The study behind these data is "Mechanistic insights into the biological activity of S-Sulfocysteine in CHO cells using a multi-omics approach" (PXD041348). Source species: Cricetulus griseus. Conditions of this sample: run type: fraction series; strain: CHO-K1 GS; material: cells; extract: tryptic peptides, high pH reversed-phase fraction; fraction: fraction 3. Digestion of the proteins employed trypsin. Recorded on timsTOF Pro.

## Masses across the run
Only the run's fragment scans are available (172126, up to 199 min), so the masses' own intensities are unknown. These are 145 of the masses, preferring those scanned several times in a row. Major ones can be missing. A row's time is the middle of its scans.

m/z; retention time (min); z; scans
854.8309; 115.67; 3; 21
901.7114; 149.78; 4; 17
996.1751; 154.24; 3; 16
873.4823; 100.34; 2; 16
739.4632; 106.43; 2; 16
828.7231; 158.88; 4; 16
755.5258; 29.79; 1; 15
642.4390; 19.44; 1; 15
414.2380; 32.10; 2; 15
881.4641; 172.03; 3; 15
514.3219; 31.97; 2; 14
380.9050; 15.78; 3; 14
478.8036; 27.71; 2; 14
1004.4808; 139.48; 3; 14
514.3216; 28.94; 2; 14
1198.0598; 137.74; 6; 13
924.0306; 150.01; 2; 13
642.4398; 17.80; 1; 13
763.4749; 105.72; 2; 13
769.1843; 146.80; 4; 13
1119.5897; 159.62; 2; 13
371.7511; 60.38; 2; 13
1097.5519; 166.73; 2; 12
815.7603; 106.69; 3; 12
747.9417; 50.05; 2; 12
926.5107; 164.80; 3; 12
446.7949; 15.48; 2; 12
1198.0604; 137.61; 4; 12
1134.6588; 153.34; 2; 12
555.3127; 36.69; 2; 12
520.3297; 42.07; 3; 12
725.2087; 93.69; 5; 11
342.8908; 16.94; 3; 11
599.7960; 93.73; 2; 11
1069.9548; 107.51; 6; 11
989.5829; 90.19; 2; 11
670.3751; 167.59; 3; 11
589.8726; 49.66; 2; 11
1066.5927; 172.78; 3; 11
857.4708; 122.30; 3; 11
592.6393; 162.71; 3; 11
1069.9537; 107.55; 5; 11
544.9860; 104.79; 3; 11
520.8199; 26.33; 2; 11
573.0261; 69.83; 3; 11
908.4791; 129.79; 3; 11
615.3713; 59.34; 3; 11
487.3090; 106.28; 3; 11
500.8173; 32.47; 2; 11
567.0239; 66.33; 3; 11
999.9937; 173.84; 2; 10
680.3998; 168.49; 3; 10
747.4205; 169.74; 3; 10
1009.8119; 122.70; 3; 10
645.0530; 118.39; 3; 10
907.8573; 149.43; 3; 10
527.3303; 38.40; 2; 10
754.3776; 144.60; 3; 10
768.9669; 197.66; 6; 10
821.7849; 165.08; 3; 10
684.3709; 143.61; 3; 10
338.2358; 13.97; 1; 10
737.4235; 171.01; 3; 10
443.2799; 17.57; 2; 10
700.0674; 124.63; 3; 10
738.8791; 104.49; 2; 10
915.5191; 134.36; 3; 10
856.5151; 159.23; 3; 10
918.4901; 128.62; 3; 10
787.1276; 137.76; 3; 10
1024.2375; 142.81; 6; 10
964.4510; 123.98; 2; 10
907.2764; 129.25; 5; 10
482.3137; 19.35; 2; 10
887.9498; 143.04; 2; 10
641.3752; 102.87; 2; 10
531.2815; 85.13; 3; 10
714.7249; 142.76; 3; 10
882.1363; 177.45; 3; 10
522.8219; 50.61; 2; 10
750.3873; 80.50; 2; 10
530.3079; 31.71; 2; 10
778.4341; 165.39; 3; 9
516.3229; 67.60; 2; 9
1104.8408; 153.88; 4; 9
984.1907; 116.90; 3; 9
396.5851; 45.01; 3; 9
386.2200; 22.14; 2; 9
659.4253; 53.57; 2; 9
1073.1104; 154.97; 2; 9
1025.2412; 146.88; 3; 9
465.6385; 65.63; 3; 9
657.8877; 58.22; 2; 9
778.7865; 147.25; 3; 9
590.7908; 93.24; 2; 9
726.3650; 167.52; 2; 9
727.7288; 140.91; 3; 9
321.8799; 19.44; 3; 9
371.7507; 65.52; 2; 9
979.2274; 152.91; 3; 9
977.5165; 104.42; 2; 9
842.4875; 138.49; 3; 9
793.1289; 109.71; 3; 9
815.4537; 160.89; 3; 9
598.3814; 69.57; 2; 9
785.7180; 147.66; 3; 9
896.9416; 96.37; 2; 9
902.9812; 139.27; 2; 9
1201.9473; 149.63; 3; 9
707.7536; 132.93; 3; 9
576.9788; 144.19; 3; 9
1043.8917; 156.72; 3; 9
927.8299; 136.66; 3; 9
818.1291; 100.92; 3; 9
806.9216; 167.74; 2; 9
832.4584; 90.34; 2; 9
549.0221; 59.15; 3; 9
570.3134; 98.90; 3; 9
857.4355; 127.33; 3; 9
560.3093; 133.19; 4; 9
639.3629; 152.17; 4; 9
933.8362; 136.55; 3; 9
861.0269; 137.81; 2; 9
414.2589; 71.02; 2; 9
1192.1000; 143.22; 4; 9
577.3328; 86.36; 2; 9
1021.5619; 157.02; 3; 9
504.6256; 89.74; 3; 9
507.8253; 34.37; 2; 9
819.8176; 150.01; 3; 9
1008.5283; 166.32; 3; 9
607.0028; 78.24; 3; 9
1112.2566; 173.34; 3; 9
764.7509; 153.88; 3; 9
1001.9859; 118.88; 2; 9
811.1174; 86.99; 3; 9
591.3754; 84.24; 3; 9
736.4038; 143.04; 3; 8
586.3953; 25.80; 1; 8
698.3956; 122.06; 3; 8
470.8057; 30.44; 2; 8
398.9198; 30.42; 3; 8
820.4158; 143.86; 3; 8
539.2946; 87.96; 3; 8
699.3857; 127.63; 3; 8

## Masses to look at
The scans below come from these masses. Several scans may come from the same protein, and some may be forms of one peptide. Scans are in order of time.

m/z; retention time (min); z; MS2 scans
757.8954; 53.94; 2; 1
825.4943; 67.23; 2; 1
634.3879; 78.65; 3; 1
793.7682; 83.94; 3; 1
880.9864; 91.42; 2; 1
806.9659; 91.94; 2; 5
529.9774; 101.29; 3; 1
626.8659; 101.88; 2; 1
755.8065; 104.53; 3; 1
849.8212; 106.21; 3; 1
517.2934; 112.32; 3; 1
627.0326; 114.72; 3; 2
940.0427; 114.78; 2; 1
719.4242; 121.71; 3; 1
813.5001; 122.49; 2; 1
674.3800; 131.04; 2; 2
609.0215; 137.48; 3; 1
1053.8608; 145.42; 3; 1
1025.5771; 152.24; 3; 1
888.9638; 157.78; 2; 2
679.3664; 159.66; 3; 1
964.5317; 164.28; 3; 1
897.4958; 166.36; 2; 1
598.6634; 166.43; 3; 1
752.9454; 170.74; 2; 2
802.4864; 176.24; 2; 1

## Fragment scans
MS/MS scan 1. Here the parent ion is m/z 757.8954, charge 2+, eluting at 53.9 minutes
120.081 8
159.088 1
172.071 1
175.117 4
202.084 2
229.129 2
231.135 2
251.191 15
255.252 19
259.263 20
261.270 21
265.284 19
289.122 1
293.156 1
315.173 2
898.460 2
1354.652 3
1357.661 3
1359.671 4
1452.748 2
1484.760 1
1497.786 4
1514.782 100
Best candidate: [+304.2071]-SSNGTFINSQR - 60%
Protein: Sarcolemmal membrane-associated protein (Slmap, A0A8C2N259), if the peptide is right
Assignments:
- 120.081: Imm-F
- 175.117: y(1)
- 898.460: b(6)
- 1514.782: precursor

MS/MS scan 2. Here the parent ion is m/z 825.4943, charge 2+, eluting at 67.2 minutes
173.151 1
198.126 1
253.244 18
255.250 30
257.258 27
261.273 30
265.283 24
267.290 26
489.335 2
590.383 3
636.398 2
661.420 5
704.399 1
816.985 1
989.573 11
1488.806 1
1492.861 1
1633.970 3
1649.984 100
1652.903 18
Best candidate: [+304.2071]-ALTAPQQGQK[+304.2071] - 85%
Protein: GDH/6PGL endoplasmic bifunctional protein (H6pd, A0A9J7JB88)
Assignments:
- 489.335: b(2)
- 590.383: b(3)
- 636.398: y(3)
- 661.420: b(4)
- 816.985: precursor-NH3^2+
- 989.573: y(6)
- 1649.984: precursor

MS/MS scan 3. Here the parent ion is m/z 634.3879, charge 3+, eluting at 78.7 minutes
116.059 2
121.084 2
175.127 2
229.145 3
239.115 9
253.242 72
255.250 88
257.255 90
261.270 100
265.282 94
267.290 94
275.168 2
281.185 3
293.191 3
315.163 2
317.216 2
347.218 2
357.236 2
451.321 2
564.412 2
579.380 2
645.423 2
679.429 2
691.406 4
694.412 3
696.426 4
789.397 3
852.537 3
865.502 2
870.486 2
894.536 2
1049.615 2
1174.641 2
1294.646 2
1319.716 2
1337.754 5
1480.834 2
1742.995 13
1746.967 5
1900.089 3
Best candidate: [+304.2071]-K[+304.2071]DPSSVDIK[+304.2071] - 90%
Protein: protein-tyrosine-phosphatase (H671_6g15482, A0A061I2I6)
Assignments:
- 451.321: y(1)
- 564.412: y(2)
- 679.429: y(3)
- 852.537: b(2)
- 1049.615: y(7)
- 1337.754: b(7)

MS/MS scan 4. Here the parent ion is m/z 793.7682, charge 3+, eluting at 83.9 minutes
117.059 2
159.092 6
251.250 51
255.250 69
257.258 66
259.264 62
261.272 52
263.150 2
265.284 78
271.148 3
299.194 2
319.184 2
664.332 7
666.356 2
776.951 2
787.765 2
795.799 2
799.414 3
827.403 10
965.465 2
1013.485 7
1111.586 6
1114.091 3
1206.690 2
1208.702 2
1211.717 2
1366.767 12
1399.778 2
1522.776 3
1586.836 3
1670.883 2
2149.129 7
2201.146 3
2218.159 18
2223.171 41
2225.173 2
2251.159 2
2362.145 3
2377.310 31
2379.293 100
Best candidate: [+304.2071]-C[+57.0215]AQYWPQK[+304.2071]EEK[+304.2071] - 90%
Protein: protein-tyrosine-phosphatase (H671_6g15482, A0A061I2I6)
Assignments:
- 159.092: Imm-W
- 664.332: b(3)
- 776.951: y(7)^2+
- 787.765: precursor-H2O^3+
- 827.403: b(4)
- 1013.485: b(5)
- 1670.883: b(8)
- 2379.293: precursor

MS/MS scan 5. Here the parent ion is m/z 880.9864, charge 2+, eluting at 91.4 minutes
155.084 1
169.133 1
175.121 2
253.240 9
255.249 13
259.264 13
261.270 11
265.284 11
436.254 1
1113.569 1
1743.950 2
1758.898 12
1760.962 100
Best candidate: [+304.2071]-MLVSGQGPVVENAR - 60%
Protein: Haloacid dehalogenase-like hydrolase domain-containing 5 isoform X3 (Hdhd5, A0A9J7GFF1), if the peptide is right
Assignments:
- 175.121: y(1)
- 436.254: b(1)
- 1113.569: y(11)
- 1760.962: precursor

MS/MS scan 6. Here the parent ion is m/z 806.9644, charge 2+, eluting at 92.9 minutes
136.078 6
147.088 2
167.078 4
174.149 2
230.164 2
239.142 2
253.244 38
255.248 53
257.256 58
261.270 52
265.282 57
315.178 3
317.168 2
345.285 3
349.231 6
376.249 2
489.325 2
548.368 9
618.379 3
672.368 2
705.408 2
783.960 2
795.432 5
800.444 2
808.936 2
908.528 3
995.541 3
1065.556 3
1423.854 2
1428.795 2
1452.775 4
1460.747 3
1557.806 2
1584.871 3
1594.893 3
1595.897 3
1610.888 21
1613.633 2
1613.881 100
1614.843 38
Best candidate: [+304.2071]-ALESLSC[+57.0215]PK[+304.2071] - 90%
Protein: GDH/6PGL endoplasmic bifunctional protein (H6pd, A0A9J7JB88)
Assignments:
- 376.249: b(1)
- 548.368: y(2)
- 618.379: b(3)
- 705.408: b(4)
- 795.432: y(4)
- 908.528: y(5)
- 995.541: y(6)
- 1065.556: b(7)

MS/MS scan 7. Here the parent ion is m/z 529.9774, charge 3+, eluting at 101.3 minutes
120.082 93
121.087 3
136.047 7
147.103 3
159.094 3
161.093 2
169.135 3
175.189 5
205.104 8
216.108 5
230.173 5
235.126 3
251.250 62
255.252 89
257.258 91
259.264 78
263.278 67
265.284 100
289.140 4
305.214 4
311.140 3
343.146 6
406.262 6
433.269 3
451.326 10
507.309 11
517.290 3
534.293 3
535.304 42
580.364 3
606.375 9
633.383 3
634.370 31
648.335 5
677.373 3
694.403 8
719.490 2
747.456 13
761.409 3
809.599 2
Best candidate: [+304.2071]-TLDFLNEK[+304.2071] - 65%
Protein: TATA element modulatory factor (Tmf1, G3GS63), if the peptide is right
Assignments:
- 120.082: Imm-F
- 121.087: Imm-F M+1
- 305.214: tag ion
- 406.262: b(1)
- 451.326: y(1)
- 535.304: y(6)^2+
- 580.364: y(2)
- 606.375: a(3)
- 634.370: b(3)
- 677.373: y(3)-NH3
- 694.403: y(3)

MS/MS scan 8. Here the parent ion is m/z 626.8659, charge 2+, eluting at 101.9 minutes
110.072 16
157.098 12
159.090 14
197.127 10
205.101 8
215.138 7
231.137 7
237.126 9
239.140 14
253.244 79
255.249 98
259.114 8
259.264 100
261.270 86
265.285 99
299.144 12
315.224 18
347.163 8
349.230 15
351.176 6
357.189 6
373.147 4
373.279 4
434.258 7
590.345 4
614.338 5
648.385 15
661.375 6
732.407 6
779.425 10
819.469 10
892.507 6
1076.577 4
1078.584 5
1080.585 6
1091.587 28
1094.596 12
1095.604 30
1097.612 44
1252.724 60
Best candidate: [+304.2071]-EITMLVSR - 90%
Protein: GDH/6PGL endoplasmic bifunctional protein (H6pd, A0A9J7JB88)
Assignments:
- 434.258: b(1)
- 648.385: b(3)
- 779.425: b(4)
- 819.469: y(7)
- 892.507: b(5)
- 1252.724: precursor

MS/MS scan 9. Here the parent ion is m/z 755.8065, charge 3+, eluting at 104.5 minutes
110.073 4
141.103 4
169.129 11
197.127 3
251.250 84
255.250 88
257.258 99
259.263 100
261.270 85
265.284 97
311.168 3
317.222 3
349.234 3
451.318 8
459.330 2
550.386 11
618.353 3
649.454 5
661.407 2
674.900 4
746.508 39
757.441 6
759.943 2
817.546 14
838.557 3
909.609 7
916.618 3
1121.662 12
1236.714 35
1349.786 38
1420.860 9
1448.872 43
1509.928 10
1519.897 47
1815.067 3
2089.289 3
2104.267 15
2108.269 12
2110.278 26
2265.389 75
Best candidate: [+304.2071]-TK[+304.2071]APDDLVAPVVK[+304.2071] - 99%
Protein: U4/U6 small nuclear ribonucleoprotein Prp4 (Prpf4, G3HI03)
Assignments:
- 451.318: y(1)
- 550.386: y(2)
- 649.454: y(3)
- 746.508: y(4)
- 817.546: y(5)
- 838.557: b(2)
- 909.609: b(3)
- 916.618: y(6)
- 1121.662: b(5)
- 1236.714: b(6)
- 1349.786: b(7)
- 1420.860: a(8)
- 1448.872: b(8)
- 1519.897: b(9)
- 1815.067: b(12)
- 2265.389: precursor

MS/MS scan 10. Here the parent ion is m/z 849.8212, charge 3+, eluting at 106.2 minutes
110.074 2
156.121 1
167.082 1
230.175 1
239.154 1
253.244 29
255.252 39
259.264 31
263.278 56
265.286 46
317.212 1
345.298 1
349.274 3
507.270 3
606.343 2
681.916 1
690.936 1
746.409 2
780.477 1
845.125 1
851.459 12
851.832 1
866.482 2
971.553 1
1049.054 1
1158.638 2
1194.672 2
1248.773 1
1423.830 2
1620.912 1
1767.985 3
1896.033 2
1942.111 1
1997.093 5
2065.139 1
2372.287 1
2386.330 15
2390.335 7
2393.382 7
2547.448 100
Best candidate: [+304.2071]-SDVPLK[+304.2071]NEEFEVTK[+304.2071] - 85%
Protein: Myeloid-derived growth factor isoform X1 (Mydgf, A0A9J7G267)
Assignments:
- 317.212: y(3)-H2O^2+
- 507.270: b(2)
- 606.343: b(3)
- 681.916: b(7)^2+
- 780.477: y(4)
- 866.482: y(9)^2+
- 971.553: y(11)^2+
- 1049.054: b(13)^2+
- 1248.773: b(6)
- 1620.912: b(9)
- 1767.985: b(10)
- 1942.111: y(11)
- 2547.448: precursor

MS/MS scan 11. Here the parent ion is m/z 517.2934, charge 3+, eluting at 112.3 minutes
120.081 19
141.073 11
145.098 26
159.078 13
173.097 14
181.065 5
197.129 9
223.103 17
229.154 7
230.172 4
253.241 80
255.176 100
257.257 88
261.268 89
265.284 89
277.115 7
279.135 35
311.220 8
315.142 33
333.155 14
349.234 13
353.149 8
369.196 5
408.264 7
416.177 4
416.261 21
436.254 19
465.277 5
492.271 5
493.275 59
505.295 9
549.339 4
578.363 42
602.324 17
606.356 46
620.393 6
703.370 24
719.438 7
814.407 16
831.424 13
Best candidate: [+304.2071]-MGLIQTADQLR - 99%
Protein: protein-tyrosine-phosphatase (H671_6g15482, A0A061I2I6)
Assignments:
- 408.264: a(1)
- 416.177: int(QTAD)
- 416.261: y(3)
- 436.254: b(1)
- 465.277: a(2)
- 493.275: b(2)
- 578.363: a(3)
- 602.324: y(5)
- 606.356: b(3)
- 703.370: y(6)
- 719.438: b(4)
- 814.407: y(7)-NH3
- 831.424: y(7)

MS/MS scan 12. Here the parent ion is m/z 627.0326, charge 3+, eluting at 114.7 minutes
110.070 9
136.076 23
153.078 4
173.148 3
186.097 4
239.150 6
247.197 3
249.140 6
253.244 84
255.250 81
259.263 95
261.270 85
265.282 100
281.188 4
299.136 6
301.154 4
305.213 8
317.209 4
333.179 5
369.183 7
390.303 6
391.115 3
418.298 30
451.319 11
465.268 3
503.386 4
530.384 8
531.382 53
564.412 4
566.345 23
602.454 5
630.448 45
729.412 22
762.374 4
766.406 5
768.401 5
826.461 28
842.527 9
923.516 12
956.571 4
Best candidate: [+304.2071]-LIVPDNPPYDK[+304.2071] - 99%
Protein: E2 ubiquitin-conjugating enzyme (Ube2l3, A0A061I4L2)
Assignments:
- 136.076: Imm-Y
- 305.213: tag ion
- 390.303: a(1)
- 418.298: b(1)
- 451.319: y(1)
- 503.386: a(2)
- 531.382: b(2)
- 566.345: y(2)
- 602.454: a(3)
- 630.448: b(3)
- 729.412: y(3)
- 826.461: y(4)
- 842.527: b(5)
- 923.516: y(5)
- 956.571: b(6)

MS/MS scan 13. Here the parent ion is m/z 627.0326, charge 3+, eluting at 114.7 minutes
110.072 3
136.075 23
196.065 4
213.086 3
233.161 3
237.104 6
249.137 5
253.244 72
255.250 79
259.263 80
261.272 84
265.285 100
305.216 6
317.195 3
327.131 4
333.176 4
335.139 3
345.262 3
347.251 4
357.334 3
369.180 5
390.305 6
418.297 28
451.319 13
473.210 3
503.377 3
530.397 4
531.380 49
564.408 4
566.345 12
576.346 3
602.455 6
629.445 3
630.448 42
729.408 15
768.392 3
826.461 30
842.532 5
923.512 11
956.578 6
Same precursor as scan 12 and at about the same time. Recurring here: that scan's b(3), b(5), b(6), y(1), y(2), y(3), y(4) and y(5).
Best candidate: [+304.2071]-LIVPDNPPYDK[+304.2071] - 99%
Protein: E2 ubiquitin-conjugating enzyme (Ube2l3, A0A061I4L2)
Assignments:
- 136.075: Imm-Y
- 305.216: tag ion
- 327.131: int(PDN)
- 390.305: a(1)
- 418.297: b(1)
- 451.319: y(1)
- 531.380: b(2)
- 566.345: y(2)
- 602.455: a(3)
- 630.448: b(3)
- 729.408: y(3)
- 826.461: y(4)
- 842.532: b(5)
- 923.512: y(5)
- 956.578: b(6)

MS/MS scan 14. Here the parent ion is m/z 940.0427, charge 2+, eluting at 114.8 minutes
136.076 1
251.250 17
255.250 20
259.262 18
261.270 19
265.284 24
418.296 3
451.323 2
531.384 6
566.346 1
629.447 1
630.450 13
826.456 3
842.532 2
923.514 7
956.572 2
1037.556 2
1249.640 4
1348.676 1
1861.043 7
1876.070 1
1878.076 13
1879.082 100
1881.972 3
The same neutral mass as scan 12, in a different charge state and at about the same time. Shared peaks include that scan's b(2), b(3), b(5), b(6), y(1), y(2), y(4) and y(5).
Best candidate: [+304.2071]-LIVPDNPPYDK[+304.2071] - 99%
Protein: E2 ubiquitin-conjugating enzyme (Ube2l3, A0A061I4L2)
Assignments:
- 136.076: Imm-Y
- 418.296: b(1)
- 451.323: y(1)
- 531.384: b(2)
- 566.346: y(2)
- 630.450: b(3)
- 826.456: y(4)
- 842.532: b(5)
- 923.514: y(5)
- 956.572: b(6)
- 1037.556: y(6)
- 1249.640: y(8)
- 1879.082: precursor

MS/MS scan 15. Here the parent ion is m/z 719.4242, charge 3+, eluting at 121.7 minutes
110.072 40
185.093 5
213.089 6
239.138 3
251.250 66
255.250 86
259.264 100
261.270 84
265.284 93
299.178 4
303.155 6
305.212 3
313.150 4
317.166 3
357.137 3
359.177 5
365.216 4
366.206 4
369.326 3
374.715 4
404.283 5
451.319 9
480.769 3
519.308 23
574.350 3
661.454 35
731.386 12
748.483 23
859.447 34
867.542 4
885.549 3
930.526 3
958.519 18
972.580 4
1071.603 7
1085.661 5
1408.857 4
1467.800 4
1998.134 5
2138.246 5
Best candidate: [+304.2071]-VDPDQVILSHSPLK[+304.2071] - 99%
Protein: Haloacid dehalogenase-like hydrolase domain-containing 5 isoform X3 (Hdhd5, A0A9J7GFF1)
Assignments:
- 110.072: Imm-H
- 305.212: tag ion
- 404.283: b(1)
- 451.319: y(1)
- 519.308: b(2)
- 661.454: y(3)
- 731.386: b(4)
- 748.483: y(4)
- 859.447: b(5)
- 867.542: y(5)-H2O
- 885.549: y(5)
- 930.526: a(6)
- 958.519: b(6)
- 972.580: y(6)
- 1071.603: b(7)
- 1085.661: y(7)
- 1408.857: y(10)-NH3

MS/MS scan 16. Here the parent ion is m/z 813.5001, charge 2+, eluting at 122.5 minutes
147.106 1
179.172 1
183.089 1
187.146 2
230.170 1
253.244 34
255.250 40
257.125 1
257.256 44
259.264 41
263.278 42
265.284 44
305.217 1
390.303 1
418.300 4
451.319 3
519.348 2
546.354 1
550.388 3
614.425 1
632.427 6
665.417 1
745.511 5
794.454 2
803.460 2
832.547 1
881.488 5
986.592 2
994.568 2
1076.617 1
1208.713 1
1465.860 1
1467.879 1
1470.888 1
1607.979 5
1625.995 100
Best candidate: [+304.2071]-LTLISEDVK[+304.2071] - 90%
Protein: protein-tyrosine-phosphatase (H671_6g15482, A0A061I2I6)
Assignments:
- 305.217: tag ion
- 390.303: a(1)
- 418.300: b(1)
- 451.319: y(1)
- 519.348: b(2)
- 550.388: y(2)
- 614.425: b(3)-H2O
- 632.427: b(3)
- 665.417: y(3)
- 745.511: b(4)
- 794.454: y(4)
- 832.547: b(5)
- 881.488: y(5)
- 994.568: y(6)
- 1076.617: b(7)
- 1208.713: y(8)
- 1625.995: precursor

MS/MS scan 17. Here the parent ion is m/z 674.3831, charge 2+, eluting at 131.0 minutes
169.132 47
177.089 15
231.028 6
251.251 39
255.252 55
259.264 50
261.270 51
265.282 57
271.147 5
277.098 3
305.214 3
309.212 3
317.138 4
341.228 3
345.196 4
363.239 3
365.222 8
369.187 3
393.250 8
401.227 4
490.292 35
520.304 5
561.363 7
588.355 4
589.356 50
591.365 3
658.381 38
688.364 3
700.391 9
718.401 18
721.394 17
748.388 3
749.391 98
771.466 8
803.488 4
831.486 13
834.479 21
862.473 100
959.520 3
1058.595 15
Best candidate: [+304.2071]-GQVC[+57.0215]LPVISA - 99%
Protein: E2 ubiquitin-conjugating enzyme (Ube2l3, A0A061I4L2)
Assignments:
- 177.089: y(2)
- 305.214: tag ion
- 490.292: b(2)
- 561.363: a(3)
- 589.356: b(3)
- 721.394: a(4)
- 749.391: b(4)
- 834.479: a(5)
- 862.473: b(5)
- 959.520: b(6)
- 1058.595: b(7)

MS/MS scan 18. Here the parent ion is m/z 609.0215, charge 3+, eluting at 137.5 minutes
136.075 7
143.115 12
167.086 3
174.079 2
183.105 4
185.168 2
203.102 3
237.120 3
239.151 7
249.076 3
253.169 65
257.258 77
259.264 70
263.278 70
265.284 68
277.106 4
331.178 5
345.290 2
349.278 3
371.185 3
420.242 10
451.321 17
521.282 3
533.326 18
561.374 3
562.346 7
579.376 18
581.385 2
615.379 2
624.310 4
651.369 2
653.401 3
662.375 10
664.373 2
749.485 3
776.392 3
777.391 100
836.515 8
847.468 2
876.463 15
Best candidate: [+304.2071]-DIEDVLSGIQK[+304.2071] - 99%
Protein: Calcium uptake protein 2, mitochondrial (Micu2, A0A8C2MNG8)
Assignments:
- 420.242: b(1)
- 451.321: y(1)
- 533.326: b(2)
- 579.376: y(2)
- 662.375: b(3)
- 749.485: y(4)
- 777.391: b(4)
- 836.515: y(5)
- 876.463: b(5)

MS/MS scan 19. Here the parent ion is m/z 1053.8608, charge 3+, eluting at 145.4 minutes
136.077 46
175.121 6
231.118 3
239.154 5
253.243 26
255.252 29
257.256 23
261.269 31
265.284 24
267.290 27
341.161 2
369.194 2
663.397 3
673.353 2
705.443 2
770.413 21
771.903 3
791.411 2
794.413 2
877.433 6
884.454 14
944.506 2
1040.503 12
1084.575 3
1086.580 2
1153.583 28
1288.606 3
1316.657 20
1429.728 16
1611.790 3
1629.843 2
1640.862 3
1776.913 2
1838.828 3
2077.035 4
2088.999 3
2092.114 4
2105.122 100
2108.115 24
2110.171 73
Best candidate: [+304.2071]-QNGDSAYLYLLSAC[+57.0215]NTSLNPQELQR - 90%
Protein: RanBP-type and C3HC4-type zinc finger-containing protein 1 (Rbck1, A0A8C2LYT3)
Assignments:
- 136.077: Imm-Y
- 175.121: y(1)
- 673.353: y(5)
- 770.413: y(6)
- 877.433: b(6)
- 884.454: y(7)
- 1040.503: b(7)
- 1084.575: y(9)
- 1153.583: b(8)
- 1316.657: b(9)
- 1429.728: b(10)
- 1629.843: b(12)

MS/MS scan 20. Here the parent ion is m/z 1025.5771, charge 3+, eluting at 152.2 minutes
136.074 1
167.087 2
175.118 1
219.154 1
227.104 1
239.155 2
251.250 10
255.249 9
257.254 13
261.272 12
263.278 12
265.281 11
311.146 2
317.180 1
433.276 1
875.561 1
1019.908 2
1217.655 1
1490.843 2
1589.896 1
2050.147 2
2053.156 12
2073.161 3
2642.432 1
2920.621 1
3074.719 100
Best candidate: [+304.2071]-QPEVLMPELGSVPK[+304.2071]PSDFQVLR - 60%
Protein: GDH/6PGL endoplasmic bifunctional protein (H6pd, A0A9J7JB88), if the peptide is right
Assignments:
- 175.118: y(1)
- 433.276: b(1)
- 1019.908: precursor-NH3^3+
- 1490.843: y(10)
- 1589.896: y(11)
- 2073.161: y(16)
- 2642.432: y(21)
- 3074.719: precursor

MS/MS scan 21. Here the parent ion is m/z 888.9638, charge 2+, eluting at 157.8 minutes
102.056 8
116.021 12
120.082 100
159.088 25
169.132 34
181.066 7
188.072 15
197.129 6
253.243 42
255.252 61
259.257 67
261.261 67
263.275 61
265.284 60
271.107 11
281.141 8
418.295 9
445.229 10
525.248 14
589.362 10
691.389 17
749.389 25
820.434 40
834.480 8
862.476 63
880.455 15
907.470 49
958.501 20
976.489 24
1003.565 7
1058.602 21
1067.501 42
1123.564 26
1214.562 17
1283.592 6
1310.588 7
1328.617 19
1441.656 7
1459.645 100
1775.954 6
Compared with scan 17, this peptide measures about 429.16 Da heavier. Recurring here: that scan's b(3), b(4), b(5) and b(7).
Best candidate: [+304.2071]-GQVC[+57.0215]LPVISAENW - 55%
Protein: E2 ubiquitin-conjugating enzyme (Ube2l3, A0A061I4L2), if the peptide is right
Assignments:
- 102.056: Imm-E
- 589.362: b(3)
- 749.389: b(4)
- 834.480: a(5)
- 862.476: b(5)
- 880.455: precursor-NH3^2+
- 1058.602: b(7)

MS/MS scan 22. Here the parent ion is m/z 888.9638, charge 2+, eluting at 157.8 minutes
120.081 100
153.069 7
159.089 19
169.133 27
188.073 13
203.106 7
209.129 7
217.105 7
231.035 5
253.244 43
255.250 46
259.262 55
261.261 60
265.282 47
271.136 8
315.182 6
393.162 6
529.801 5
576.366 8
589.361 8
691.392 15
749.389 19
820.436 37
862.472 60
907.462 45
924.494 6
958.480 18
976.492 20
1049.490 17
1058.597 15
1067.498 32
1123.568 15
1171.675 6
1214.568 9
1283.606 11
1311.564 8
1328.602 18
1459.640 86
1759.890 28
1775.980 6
Relative to scan 17, the neutral mass is about 429.16 Da heavier. The peaks in common include that scan's b(3), b(4), b(5) and b(7).
Best candidate: [+304.2071]-GQVC[+57.0215]LPVISAENW - 75%
Protein: E2 ubiquitin-conjugating enzyme (Ube2l3, A0A061I4L2), if the peptide is right
Assignments:
- 159.089: Imm-W
- 589.361: b(3)
- 749.389: b(4)
- 862.472: b(5)
- 1058.597: b(7)
- 1171.675: b(8)

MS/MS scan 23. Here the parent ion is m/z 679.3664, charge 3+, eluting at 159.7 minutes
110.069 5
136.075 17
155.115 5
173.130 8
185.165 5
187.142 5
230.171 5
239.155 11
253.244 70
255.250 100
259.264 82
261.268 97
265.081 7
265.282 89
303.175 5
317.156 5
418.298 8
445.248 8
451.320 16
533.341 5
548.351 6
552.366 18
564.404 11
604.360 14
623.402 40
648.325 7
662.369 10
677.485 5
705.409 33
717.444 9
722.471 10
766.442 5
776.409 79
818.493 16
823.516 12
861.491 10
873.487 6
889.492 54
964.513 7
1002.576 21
Best candidate: [+304.2071]-ELDNLLDAYM[+15.9949]SK[+304.2071] - 90%
Protein: Uncharacterized protein C1orf77-like (I79_025662, G3INW7)
Assignments:
- 136.075: Imm-Y
- 451.320: y(1)
- 662.369: b(3)
- 776.409: b(4)
- 889.492: b(5)
- 1002.576: b(6)

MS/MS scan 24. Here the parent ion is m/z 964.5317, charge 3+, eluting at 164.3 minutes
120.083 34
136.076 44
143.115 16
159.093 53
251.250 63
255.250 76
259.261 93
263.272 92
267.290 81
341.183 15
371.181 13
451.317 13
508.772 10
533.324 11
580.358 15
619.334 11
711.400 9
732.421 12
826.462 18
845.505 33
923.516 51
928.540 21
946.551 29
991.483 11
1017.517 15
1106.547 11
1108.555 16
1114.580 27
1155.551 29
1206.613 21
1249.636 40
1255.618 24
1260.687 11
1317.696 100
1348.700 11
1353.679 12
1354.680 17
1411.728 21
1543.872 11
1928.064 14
Compared with scan 12, the neutral mass is about 1012.50 Da heavier. Recurring here: scan 12's y(1), y(4) and y(5). Moved by the same mass: that scan's b(2) to 1543.872 (b(11) here).
Best candidate: [+304.2071]-EANLLTWQGLIVPDNPPYDK[+304.2071] - 99%
Protein: E2 ubiquitin-conjugating enzyme (Ube2l3, A0A061I4L2)
Assignments:
- 136.076: Imm-Y
- 159.093: Imm-W
- 451.317: y(1)
- 619.334: b(3)
- 711.400: y(3)-H2O
- 732.421: b(4)
- 826.462: y(4)
- 845.505: b(5)
- 923.516: y(5)
- 928.540: b(6)-H2O
- 946.551: b(6)
- 1249.636: y(8)
- 1260.687: b(8)
- 1317.696: b(9)
- 1348.700: y(9)
- 1543.872: b(11)

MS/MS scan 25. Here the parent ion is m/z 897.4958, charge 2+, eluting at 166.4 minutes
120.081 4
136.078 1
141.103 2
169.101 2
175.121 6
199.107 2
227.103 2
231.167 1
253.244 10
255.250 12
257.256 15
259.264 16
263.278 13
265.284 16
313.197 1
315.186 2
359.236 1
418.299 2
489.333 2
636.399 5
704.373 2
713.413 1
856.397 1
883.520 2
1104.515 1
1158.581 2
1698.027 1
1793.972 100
Best candidate: [+304.2071]-LAFPELDMVDLAR - 90%
Protein: Haloacid dehalogenase-like hydrolase domain-containing 5 isoform X3 (Hdhd5, A0A9J7GFF1)
Assignments:
- 120.081: Imm-F
- 175.121: y(1)
- 359.236: y(3)
- 418.299: b(1)
- 489.333: b(2)
- 636.399: b(3)
- 704.373: y(6)
- 1158.581: y(10)
- 1793.972: precursor
Apparently also in the isolation window: [+304.2071]-YADDSFTPAFVSTVGIDFK[+304.2071] (3+), giving y(3) 713.413, b(5) 856.397, y(5) 883.520, b(7) 1104.515

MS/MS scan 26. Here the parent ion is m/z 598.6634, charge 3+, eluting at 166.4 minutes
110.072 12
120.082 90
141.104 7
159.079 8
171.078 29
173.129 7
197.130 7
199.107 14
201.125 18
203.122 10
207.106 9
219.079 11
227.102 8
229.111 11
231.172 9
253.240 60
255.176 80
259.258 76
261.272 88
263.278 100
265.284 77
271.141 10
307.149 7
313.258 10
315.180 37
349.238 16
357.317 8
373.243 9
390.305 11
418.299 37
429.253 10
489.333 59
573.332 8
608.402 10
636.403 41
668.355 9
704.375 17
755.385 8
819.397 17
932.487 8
The same neutral mass as scan 25, at another charge and at about the same time. The peaks in common include scan 25's b(1), b(2), b(3) and y(6).
Best candidate: [+304.2071]-LAFPELDMVDLAR - 99%
Protein: Haloacid dehalogenase-like hydrolase domain-containing 5 isoform X3 (Hdhd5, A0A9J7GFF1)
Assignments:
- 120.082: Imm-F
- 390.305: a(1)
- 418.299: b(1)
- 489.333: b(2)
- 573.332: y(5)
- 608.402: a(3)
- 636.403: b(3)
- 704.375: y(6)
- 819.397: y(7)
- 932.487: y(8)

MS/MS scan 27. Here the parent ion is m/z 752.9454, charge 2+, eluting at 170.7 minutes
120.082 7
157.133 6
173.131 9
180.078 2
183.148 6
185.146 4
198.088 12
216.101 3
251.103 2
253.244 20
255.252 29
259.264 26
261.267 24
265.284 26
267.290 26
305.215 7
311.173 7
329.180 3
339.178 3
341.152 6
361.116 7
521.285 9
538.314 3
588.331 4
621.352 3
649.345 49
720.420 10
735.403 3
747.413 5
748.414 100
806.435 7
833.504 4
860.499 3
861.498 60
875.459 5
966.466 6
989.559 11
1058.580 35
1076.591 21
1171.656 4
Best candidate: [+304.2071]-TDQVIQSLIAL - 98%
Protein: E2 ubiquitin-conjugating enzyme (Ube2l3, A0A061I4L2)
Assignments:
- 305.215: tag ion
- 311.173: int(IQS-H2O)
- 329.180: int(IQS)
- 521.285: b(2)
- 621.352: a(3)
- 649.345: b(3)
- 720.420: a(4)
- 748.414: b(4)
- 833.504: a(5)
- 861.498: b(5)
- 989.559: b(6)
- 1058.580: b(7)-H2O
- 1076.591: b(7)
- 1171.656: b(8)-H2O

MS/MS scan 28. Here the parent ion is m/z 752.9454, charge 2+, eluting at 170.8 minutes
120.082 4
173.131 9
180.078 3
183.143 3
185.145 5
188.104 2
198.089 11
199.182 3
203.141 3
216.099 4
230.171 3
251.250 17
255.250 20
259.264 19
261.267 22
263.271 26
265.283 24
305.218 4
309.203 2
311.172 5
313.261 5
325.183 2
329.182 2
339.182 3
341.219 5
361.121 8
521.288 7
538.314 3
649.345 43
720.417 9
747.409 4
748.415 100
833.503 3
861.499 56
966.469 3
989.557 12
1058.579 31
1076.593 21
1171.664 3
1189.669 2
The same precursor as scan 27 and at about the same time. Shared peaks include that scan's b(2), b(3), b(4), b(5), b(6) and b(7).
Best candidate: [+304.2071]-TDQVIQSLIAL - 99%
Protein: E2 ubiquitin-conjugating enzyme (Ube2l3, A0A061I4L2)
Assignments:
- 188.104: int(QS-CO)
- 198.089: int(QS-H2O)
- 203.141: y(2)
- 216.099: int(QS)
- 311.172: int(IQS-H2O)
- 329.182: int(IQS)
- 341.219: int(QVI)
- 521.288: b(2)
- 649.345: b(3)
- 720.417: a(4)
- 748.415: b(4)
- 833.503: a(5)
- 861.499: b(5)
- 989.557: b(6)
- 1058.579: b(7)-H2O
- 1076.593: b(7)
- 1171.664: b(8)-H2O
- 1189.669: b(8)

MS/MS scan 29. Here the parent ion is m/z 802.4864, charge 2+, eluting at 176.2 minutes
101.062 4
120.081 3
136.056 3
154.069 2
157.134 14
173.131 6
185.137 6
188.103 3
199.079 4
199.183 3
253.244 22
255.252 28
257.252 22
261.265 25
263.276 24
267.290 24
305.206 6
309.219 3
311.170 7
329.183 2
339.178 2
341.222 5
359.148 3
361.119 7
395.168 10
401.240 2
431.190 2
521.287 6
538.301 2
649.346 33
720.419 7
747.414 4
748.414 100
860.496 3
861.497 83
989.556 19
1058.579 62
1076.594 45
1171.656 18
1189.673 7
Against scan 27, this peptide measures about 99.08 Da heavier. Recurring here: that scan's b(2), b(3), b(4), b(5), b(6) and b(7).
Best candidate: [+304.2071]-TDQVIQSLIALV - 99%
Protein: E2 ubiquitin-conjugating enzyme (Ube2l3, A0A061I4L2)
Assignments:
- 311.170: int(IQS-H2O)
- 329.183: int(IQS)
- 521.287: b(2)
- 649.346: b(3)
- 720.419: a(4)
- 748.414: b(4)
- 861.497: b(5)
- 989.556: b(6)
- 1058.579: b(7)-H2O
- 1076.594: b(7)
- 1171.656: b(8)-H2O
- 1189.673: b(8)

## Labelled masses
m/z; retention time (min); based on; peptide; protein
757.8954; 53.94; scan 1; [+304.2071]-SSNGTFINSQR (uncertain); Slmap, if the peptide is right
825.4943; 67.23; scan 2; [+304.2071]-ALTAPQQGQK[+304.2071]; H6pd
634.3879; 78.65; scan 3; [+304.2071]-K[+304.2071]DPSSVDIK[+304.2071]; protein-tyrosine-phosphatase (A0A061I2I6)
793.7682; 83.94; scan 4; [+304.2071]-C[+57.0215]AQYWPQK[+304.2071]EEK[+304.2071]; protein-tyrosine-phosphatase (A0A061I2I6)
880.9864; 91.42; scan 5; [+304.2071]-MLVSGQGPVVENAR (uncertain); Hdhd5, if the peptide is right
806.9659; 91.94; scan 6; [+304.2071]-ALESLSC[+57.0215]PK[+304.2071]; H6pd
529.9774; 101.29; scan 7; [+304.2071]-TLDFLNEK[+304.2071] (uncertain); Tmf1, if the peptide is right
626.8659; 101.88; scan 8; [+304.2071]-EITMLVSR; H6pd
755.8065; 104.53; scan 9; [+304.2071]-TK[+304.2071]APDDLVAPVVK[+304.2071]; Prpf4
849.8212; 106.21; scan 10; [+304.2071]-SDVPLK[+304.2071]NEEFEVTK[+304.2071]; Mydgf
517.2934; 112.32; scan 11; [+304.2071]-MGLIQTADQLR; protein-tyrosine-phosphatase (A0A061I2I6)
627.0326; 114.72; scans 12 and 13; [+304.2071]-LIVPDNPPYDK[+304.2071]; Ube2l3
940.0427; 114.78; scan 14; [+304.2071]-LIVPDNPPYDK[+304.2071]; Ube2l3
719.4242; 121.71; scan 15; [+304.2071]-VDPDQVILSHSPLK[+304.2071]; Hdhd5
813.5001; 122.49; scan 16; [+304.2071]-LTLISEDVK[+304.2071]; protein-tyrosine-phosphatase (A0A061I2I6)
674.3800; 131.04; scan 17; [+304.2071]-GQVC[+57.0215]LPVISA; Ube2l3
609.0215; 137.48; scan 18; [+304.2071]-DIEDVLSGIQK[+304.2071]; Micu2
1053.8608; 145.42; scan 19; [+304.2071]-QNGDSAYLYLLSAC[+57.0215]NTSLNPQELQR; Rbck1
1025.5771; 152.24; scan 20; [+304.2071]-QPEVLMPELGSVPK[+304.2071]PSDFQVLR (uncertain); H6pd, if the peptide is right
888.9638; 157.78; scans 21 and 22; [+304.2071]-GQVC[+57.0215]LPVISAENW (uncertain); Ube2l3, if the peptide is right
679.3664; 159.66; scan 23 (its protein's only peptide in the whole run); [+304.2071]-ELDNLLDAYM[+15.9949]SK[+304.2071]; Uncharacterized protein C1orf77-like (G3INW7) (rests on one peptide)
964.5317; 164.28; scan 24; [+304.2071]-EANLLTWQGLIVPDNPPYDK[+304.2071]; Ube2l3
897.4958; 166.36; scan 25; [+304.2071]-LAFPELDMVDLAR; Hdhd5
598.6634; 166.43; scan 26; [+304.2071]-LAFPELDMVDLAR; Hdhd5
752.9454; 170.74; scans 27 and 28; [+304.2071]-TDQVIQSLIAL; Ube2l3
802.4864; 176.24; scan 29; [+304.2071]-TDQVIQSLIALV; Ube2l3

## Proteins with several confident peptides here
- Scans 2, 6 and 8: 3 peptides of GDH/6PGL endoplasmic bifunctional protein (H6pd, A0A9J7JB88). These scans cover residues 71-80, 85-93 and 759-766 of its 797 residues. Scan 20 may belong here too.
- Scans 3, 4, 11 and 16: 4 peptides of protein-tyrosine-phosphatase (H671_6g15482, A0A061I2I6). These scans cover residues 248-258, 269-277, 366-374 and 385-395 of its 564 residues.
- Scans 12, 13, 14, 17, 24, 27, 28 and 29: 5 peptides of E2 ubiquitin-conjugating enzyme (Ube2l3, A0A061I4L2). These scans cover residues 29-48, 83-92 and 101-112 of its 154 residues. Scans 21 and 22 may belong here too.
- Scans 15, 25 and 26: 2 peptides of Haloacid dehalogenase-like hydrolase domain-containing 5 isoform X3 (Hdhd5, A0A9J7GFF1). These scans cover residues 111-124 and 162-174 of its 445 residues. Scan 5 may belong here too.